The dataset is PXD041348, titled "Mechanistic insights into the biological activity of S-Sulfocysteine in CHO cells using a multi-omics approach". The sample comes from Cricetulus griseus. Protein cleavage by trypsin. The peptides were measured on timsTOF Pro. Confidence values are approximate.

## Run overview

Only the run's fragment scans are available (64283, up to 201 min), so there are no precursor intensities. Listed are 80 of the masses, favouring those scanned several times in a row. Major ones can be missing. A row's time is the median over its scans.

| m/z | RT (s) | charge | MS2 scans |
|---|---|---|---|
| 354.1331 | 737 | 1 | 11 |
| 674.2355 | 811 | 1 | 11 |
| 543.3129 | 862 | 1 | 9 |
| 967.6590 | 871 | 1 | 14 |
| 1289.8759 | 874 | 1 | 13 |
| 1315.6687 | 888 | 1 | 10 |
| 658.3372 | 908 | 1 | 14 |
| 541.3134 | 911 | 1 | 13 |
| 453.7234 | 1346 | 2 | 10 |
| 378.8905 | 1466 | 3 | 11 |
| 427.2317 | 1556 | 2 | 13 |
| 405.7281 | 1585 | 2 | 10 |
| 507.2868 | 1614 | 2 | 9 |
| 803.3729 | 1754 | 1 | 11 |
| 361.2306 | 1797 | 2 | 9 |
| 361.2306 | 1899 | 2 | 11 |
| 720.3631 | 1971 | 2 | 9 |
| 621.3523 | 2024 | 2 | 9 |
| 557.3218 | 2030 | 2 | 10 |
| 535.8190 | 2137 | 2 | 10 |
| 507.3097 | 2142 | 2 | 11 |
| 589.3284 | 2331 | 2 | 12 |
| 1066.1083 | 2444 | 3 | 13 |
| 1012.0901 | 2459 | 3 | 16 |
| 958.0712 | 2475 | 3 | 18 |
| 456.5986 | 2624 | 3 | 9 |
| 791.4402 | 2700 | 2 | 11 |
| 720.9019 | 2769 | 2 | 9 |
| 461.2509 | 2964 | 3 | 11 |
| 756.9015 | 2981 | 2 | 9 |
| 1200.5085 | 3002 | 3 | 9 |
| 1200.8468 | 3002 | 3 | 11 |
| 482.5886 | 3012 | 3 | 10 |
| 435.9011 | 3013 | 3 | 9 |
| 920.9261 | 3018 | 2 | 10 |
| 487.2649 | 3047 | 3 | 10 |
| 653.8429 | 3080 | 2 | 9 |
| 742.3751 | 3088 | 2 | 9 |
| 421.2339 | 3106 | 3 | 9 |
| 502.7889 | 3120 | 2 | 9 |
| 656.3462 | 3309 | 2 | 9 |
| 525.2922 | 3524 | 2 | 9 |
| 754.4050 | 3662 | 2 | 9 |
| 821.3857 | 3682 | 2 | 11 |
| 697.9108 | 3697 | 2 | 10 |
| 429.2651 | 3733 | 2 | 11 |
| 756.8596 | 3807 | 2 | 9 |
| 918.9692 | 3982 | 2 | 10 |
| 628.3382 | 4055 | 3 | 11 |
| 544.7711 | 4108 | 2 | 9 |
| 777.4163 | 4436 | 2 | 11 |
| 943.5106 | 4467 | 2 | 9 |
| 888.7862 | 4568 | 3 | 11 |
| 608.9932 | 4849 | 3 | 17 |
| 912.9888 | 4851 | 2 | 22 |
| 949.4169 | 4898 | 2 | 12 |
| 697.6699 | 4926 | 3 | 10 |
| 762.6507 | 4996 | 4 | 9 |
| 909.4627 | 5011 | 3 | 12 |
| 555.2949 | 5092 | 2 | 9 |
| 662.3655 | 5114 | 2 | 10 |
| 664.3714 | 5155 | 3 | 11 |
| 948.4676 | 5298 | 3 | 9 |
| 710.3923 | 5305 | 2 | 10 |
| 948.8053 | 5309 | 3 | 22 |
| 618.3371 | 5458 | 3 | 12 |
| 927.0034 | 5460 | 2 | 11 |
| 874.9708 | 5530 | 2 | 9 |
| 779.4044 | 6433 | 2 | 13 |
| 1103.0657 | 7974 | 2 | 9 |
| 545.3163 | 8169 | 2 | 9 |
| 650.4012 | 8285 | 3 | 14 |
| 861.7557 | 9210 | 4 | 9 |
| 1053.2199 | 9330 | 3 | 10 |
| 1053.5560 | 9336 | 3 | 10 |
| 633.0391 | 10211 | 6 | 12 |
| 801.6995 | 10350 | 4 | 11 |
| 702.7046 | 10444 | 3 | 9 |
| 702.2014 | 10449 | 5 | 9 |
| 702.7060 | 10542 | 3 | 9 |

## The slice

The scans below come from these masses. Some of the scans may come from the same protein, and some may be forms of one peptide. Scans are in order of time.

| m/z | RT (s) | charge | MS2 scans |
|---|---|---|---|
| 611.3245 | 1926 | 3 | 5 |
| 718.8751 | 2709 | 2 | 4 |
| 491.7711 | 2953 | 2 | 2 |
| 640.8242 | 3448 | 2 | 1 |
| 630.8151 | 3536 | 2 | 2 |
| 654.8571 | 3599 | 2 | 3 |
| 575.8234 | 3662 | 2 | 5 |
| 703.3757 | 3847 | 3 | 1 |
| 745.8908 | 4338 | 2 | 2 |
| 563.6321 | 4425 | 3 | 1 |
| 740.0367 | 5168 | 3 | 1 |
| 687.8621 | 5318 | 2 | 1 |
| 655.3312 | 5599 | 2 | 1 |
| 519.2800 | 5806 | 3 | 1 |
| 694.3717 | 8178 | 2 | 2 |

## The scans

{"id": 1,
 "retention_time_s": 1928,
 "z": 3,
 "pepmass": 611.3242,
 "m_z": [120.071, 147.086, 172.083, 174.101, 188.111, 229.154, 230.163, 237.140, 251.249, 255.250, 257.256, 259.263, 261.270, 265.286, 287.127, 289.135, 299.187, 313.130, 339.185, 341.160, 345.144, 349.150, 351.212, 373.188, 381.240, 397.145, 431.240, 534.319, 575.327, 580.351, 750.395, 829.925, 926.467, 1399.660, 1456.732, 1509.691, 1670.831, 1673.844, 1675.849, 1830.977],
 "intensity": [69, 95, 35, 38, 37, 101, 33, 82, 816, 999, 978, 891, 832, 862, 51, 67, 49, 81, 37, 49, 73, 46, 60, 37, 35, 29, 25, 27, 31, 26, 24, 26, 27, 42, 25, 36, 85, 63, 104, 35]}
Putative IDs:
#1 [TMTpro]-AASSESSGDREK[TMTpro] | 0.90
Interpreted peaks: 534.32 [b3]; 580.35 [y2]; 1456.73 [y11]; 750.40 [b5]

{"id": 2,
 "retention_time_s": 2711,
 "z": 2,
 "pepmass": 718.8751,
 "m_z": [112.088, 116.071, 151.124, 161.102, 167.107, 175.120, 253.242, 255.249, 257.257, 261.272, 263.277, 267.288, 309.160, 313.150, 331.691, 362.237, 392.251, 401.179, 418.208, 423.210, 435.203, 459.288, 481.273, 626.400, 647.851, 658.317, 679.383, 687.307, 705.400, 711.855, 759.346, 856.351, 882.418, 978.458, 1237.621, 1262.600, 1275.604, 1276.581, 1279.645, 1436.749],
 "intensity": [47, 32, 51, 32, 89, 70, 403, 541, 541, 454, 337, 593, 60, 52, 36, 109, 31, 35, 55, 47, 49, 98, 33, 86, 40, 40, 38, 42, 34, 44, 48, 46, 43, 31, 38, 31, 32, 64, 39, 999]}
Putative IDs:
#1 [TMTpro]-GPPPPPGDENR | 0.90
Interpreted peaks: 1436.75 [prec]; 362.24 [b1]; 459.29 [b2]; 175.12 [y1]; 418.21 [y3]; 112.09 [imm. R-NH3]; 687.31 [y6]; 401.18 [y3-NH3]; 978.46 [y9]

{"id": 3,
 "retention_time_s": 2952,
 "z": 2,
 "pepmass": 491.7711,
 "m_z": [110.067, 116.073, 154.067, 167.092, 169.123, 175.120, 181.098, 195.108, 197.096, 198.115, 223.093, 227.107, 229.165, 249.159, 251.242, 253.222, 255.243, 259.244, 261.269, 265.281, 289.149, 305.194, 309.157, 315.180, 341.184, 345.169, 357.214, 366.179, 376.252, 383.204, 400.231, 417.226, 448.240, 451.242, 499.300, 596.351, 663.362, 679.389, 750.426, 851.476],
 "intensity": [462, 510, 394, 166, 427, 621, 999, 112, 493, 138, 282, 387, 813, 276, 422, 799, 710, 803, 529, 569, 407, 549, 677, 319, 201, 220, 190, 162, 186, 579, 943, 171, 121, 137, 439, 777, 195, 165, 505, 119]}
Putative IDs:
#1 [Acetyl]-ATATPVPQR | 0.99
Interpreted peaks: 400.23 [y3]; 596.35 [y5]; 175.12 [y1]; 383.20 [y3-NH3]; 750.43 [y7-H2O]; 197.10 [b2-H2O]; 499.30 [y4]; 679.39 [y6-H2O]; 851.48 [y8-H2O]

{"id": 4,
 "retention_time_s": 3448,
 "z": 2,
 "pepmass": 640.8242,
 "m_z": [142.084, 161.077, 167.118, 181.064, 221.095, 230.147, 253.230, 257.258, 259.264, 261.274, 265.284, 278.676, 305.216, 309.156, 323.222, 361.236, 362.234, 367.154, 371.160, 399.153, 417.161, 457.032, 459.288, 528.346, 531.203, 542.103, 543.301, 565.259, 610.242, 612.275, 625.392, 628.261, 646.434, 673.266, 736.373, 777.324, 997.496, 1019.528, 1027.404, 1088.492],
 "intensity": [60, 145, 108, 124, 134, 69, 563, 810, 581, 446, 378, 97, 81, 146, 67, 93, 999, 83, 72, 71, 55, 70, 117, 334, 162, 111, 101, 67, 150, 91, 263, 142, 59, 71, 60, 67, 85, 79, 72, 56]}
Compared with scan 2, the neutral mass is about 156.10 Da lighter. The peaks in common include scan 2's b1 and b2. Shifted by that mass: that scan's y6 to 531.20 (y5 here).
Putative IDs:
#1 [TMTpro]-GPPPPPGDEN | 0.99
Interpreted peaks: 362.23 [b1]; 528.35 [a3]; 531.20 [y5]; 610.24 [y6-H2O]; 628.26 [y6]; 459.29 [b2]; 305.22 [cleaved tag]; 399.15 [int PGDE]

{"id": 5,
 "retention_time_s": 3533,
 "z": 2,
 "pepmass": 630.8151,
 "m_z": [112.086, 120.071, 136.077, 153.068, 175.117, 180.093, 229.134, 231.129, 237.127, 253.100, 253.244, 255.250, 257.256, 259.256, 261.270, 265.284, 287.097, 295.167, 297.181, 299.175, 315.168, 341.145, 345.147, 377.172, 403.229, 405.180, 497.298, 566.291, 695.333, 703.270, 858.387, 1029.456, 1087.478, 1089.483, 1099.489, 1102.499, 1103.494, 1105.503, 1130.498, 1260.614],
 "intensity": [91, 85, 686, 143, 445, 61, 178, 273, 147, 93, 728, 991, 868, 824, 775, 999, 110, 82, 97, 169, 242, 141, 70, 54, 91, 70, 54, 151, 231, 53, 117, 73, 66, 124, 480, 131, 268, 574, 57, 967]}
Putative IDs:
#1 [TMTpro]-C[Carbamidomethyl]TEYLDR | 0.90
Interpreted peaks: 1260.61 [prec]; 136.08 [imm. Y]; 175.12 [y1]; 695.33 [b3]; 566.29 [b2]; 403.23 [y3]; 112.09 [imm. R-NH3]

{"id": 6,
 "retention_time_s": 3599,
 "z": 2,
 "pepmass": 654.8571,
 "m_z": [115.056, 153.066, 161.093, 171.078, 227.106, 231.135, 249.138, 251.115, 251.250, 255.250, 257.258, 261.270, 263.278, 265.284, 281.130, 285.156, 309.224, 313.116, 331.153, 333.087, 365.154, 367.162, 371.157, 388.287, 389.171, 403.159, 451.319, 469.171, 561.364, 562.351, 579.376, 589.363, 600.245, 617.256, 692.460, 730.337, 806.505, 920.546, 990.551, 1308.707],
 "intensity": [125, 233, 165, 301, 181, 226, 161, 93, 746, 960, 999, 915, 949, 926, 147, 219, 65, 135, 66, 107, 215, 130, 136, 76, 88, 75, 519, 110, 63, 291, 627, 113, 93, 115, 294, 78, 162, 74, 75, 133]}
Putative IDs:
#1 [Acetyl]-ASTSNNLQK[TMTpro] | 0.99
Interpreted peaks: 579.38 [y2]; 451.32 [y1]; 692.46 [y3]; 562.35 [y2-NH3]; 806.51 [y4]; 371.16 [b4-H2O]; 1308.71 [prec]; 617.26 [b6]; 389.17 [b4]; 730.34 [b7]; 990.55 [y6-NH3]; 920.55 [y5]; 561.36 [y2-H2O]

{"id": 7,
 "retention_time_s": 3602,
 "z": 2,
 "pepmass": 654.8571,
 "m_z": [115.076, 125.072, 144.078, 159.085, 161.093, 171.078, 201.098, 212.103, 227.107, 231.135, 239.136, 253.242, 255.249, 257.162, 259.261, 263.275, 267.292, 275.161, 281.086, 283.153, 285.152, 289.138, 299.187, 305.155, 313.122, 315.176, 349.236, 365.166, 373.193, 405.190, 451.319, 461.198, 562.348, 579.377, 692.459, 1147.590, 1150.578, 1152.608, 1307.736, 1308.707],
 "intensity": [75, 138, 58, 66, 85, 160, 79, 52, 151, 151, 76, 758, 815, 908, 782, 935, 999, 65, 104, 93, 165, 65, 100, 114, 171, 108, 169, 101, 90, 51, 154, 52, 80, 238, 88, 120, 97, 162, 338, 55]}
Same precursor as scan 6 and at about the same time. The peaks in common include scan 6's y1, y2 and y3.
Putative IDs:
#1 [Acetyl]-ASTSNNLQK[TMTpro] | 0.90
Interpreted peaks: 579.38 [y2]; 451.32 [y1]; 692.46 [y3]; 562.35 [y2-NH3]; 1308.71 [prec]

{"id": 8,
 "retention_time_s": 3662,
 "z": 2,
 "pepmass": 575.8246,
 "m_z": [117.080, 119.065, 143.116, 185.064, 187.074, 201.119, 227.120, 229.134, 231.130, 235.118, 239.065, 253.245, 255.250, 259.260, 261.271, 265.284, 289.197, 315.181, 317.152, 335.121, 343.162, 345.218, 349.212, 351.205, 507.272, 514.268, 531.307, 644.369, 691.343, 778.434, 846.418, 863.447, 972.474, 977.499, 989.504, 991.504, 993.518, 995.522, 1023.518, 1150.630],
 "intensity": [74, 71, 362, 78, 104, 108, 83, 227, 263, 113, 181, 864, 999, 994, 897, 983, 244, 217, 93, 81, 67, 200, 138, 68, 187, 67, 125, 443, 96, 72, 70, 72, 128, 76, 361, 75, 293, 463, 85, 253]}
Putative IDs: no confident match

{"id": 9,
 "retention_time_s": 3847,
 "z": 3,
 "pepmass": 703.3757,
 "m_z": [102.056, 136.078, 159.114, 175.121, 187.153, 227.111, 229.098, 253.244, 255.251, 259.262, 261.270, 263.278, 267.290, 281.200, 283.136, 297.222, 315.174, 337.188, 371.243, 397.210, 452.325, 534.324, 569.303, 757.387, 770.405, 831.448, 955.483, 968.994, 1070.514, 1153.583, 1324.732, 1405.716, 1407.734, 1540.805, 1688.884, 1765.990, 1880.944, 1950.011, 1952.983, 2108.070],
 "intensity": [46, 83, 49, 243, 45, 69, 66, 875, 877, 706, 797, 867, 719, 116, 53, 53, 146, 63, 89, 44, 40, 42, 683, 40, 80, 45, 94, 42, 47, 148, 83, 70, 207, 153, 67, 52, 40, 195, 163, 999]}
Putative IDs:
#1 [TMTpro]-DK[TMTpro]ADDVATDPEPAR | 0.90
Interpreted peaks: 569.30 [y5]; 175.12 [y1]; 955.48 [y9]; 770.41 [b9++]; 1688.88 [y13]; 1070.51 [y10]; 102.06 [imm. E]

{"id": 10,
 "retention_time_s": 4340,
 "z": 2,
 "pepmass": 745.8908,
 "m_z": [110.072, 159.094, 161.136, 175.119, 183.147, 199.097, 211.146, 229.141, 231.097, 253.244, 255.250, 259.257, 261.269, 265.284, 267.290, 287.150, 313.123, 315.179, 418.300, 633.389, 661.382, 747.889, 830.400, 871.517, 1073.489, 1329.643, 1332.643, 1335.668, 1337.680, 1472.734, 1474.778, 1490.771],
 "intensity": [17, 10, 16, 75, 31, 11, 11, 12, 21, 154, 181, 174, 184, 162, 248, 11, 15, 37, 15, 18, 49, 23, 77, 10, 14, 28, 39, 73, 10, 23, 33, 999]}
Putative IDs:
#1 [TMTpro]-LNEPLSNEDR | 0.70
Interpreted peaks: 1490.77 [prec]; 830.40 [y7]; 175.12 [y1]; 661.38 [b3]; 633.39 [a3]; 418.30 [b1]; 1073.49 [y9]; 871.52 [b5]

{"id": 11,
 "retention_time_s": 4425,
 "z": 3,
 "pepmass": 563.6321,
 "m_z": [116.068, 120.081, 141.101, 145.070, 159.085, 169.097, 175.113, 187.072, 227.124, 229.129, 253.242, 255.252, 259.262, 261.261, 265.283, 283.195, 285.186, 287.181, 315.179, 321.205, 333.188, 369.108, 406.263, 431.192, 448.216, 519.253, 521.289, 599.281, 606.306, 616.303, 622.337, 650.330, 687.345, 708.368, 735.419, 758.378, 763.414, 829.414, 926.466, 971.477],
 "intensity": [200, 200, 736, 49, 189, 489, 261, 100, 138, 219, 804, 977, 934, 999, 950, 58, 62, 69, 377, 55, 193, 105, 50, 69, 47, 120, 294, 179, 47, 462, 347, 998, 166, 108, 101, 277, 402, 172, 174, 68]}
Putative IDs:
#1 [TMTpro]-TDELPAAAPADSAR | 0.99
Interpreted peaks: 650.33 [b3]; 616.30 [y6]; 763.41 [b4]; 315.18 [y3-H2O]; 622.34 [a3]; 521.29 [b2]; 758.38 [y8]; 229.13 [y2-NH3]; 333.19 [y3]; 599.28 [y6-NH3]; 926.47 [y10]; 829.41 [y9]; 687.35 [y7]; 519.25 [y5]; 735.42 [a4]; 431.19 [y4-NH3]; 406.26 [b1]; 448.22 [y4]

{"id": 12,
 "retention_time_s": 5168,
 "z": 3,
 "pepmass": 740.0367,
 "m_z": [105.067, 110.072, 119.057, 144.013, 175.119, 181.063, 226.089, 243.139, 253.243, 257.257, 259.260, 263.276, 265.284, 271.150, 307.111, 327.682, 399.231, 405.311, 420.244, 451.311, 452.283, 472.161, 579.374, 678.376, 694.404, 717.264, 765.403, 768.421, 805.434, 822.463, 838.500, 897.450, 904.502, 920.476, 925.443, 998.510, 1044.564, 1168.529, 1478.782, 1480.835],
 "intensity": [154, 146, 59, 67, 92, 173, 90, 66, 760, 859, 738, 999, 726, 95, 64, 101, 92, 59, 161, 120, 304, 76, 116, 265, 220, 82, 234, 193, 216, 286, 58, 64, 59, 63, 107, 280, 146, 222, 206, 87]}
Putative IDs:
#1 [TMTpro]-FPESC[Carbamidomethyl]QDEVQDQK[TMTpro] | 0.99
Interpreted peaks: 452.28 [b1]; 822.46 [y4]; 678.38 [b3]; 765.40 [b4]; 1168.53 [b7]; 694.40 [y3]; 805.43 [y4-NH3]; 451.31 [y1]; 579.37 [y2]; 925.44 [b5]; 897.45 [a5]; 904.50 [y5-NH3]

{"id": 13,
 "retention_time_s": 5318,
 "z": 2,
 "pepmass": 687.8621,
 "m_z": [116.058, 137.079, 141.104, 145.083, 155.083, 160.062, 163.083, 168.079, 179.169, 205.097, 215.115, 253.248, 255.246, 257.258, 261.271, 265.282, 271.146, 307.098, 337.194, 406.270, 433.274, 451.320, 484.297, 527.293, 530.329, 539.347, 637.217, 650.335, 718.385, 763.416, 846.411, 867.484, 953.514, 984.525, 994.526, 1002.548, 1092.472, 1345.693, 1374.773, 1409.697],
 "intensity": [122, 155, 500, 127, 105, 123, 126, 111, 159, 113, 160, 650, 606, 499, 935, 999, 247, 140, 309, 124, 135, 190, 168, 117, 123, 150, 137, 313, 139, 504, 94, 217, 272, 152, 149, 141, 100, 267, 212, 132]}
Putative IDs: not identified

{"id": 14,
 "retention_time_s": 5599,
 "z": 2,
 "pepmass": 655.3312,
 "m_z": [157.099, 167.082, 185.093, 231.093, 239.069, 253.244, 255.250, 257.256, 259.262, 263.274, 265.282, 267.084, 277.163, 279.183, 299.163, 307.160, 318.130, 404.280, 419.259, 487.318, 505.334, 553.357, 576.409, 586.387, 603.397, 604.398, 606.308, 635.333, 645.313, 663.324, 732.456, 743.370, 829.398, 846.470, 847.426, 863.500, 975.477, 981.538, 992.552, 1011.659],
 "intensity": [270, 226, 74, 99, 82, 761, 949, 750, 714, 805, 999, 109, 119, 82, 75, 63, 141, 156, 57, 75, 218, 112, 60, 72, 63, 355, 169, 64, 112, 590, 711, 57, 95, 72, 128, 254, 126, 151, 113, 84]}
Putative IDs:
#1 [TMTpro]-VTVQMEPSD | 0.99
Interpreted peaks: 732.46 [b4]; 604.40 [b3]; 863.50 [b5]; 505.33 [b2]; 404.28 [b1]; 318.13 [y3]; 992.55 [b6]; 487.32 [b2-H2O]; 586.39 [b3-H2O]; 846.47 [b5-NH3]; 576.41 [a3]

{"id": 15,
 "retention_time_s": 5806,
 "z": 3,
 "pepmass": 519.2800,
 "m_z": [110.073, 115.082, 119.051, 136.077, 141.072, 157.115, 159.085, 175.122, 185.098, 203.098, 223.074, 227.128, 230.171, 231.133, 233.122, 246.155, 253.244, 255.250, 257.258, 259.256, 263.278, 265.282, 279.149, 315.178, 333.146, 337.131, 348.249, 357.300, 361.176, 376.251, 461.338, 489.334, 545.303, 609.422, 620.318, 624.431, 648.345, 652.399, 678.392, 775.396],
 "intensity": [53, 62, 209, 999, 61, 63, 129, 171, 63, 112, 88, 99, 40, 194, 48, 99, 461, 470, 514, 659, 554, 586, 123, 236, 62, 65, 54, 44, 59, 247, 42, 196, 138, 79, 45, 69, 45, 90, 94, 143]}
Putative IDs:
#1 [TMTpro]-ALYETELADAR | 0.99
Interpreted peaks: 136.08 [imm. Y]; 376.25 [b1]; 489.33 [b2]; 175.12 [y1]; 775.40 [y7]; 545.30 [y5]; 246.16 [y2]; 652.40 [b3]; 461.34 [a2]

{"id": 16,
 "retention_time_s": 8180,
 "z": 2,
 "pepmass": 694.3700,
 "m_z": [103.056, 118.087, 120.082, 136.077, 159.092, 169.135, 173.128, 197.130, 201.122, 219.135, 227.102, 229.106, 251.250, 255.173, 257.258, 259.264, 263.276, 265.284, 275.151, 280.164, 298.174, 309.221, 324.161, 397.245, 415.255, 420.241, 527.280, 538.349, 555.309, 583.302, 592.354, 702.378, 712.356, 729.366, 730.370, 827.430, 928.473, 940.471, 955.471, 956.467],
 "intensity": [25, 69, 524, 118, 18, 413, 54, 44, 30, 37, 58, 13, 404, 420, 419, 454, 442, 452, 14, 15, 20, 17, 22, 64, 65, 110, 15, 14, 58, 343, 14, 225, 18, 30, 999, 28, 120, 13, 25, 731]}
Putative IDs: unidentified

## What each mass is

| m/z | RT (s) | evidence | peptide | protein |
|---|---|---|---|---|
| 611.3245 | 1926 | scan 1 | [TMTpro]-AASSESSGDREK[TMTpro] | Splicing factor 3B subunit 2 (G3I2F2) |
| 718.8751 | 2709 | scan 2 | [TMTpro]-GPPPPPGDENR | Splicing factor 3B subunit 2 (G3I2F2) |
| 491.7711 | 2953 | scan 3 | [Acetyl]-ATATPVPQR | Lmnb1 |
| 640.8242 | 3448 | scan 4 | [TMTpro]-GPPPPPGDEN | Splicing factor 3B subunit 2 (G3I2F2) |
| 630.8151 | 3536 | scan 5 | [TMTpro]-C[Carbamidomethyl]TEYLDR | Vps4b |
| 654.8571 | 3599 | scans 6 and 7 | [Acetyl]-ASTSNNLQK[TMTpro] | Vps4b |
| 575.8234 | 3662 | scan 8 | unlabelled | - |
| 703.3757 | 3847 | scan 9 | [TMTpro]-DK[TMTpro]ADDVATDPEPAR | Cluh |
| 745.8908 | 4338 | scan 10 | [TMTpro]-LNEPLSNEDR (uncertain) | Ywhah, if the peptide is right |
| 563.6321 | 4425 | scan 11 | [TMTpro]-TDELPAAAPADSAR | Cluh |
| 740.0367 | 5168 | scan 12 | [TMTpro]-FPESC[Carbamidomethyl]QDEVQDQK[TMTpro] | Cluh |
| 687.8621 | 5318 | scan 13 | unlabelled | - |
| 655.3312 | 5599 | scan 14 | [TMTpro]-VTVQMEPSD | Coatomer subunit gamma (A0A8C2MVK5) |
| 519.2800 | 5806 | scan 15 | [TMTpro]-ALYETELADAR | Lmnb1 |
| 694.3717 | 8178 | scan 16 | unlabelled | - |

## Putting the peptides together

- Scans 1, 2 and 4: 3 peptides of Splicing factor 3B subunit 2 (I79_017595, G3I2F2). These scans cover residues 288-298 and 381-392 of its 935 residues.
- Scans 3 and 15: 2 peptides of Lamin-B1 (Lmnb1, A0A8C2QNY5). These scans cover residues 2-10 and 80-90 of its 587 residues.
- Scans 5, 6 and 7: 2 peptides of vesicle-fusing ATPase (Vps4b, A0A8C2MFM1). These scans cover residues 2-10 and 62-68 of its 444 residues.
- Scans 9, 11 and 12: 3 peptides of Clustered mitochondria protein homolog (Cluh, A0A9J7GCB7). These scans cover residues 5-18, 767-779 and 1313-1326 of its 1348 residues.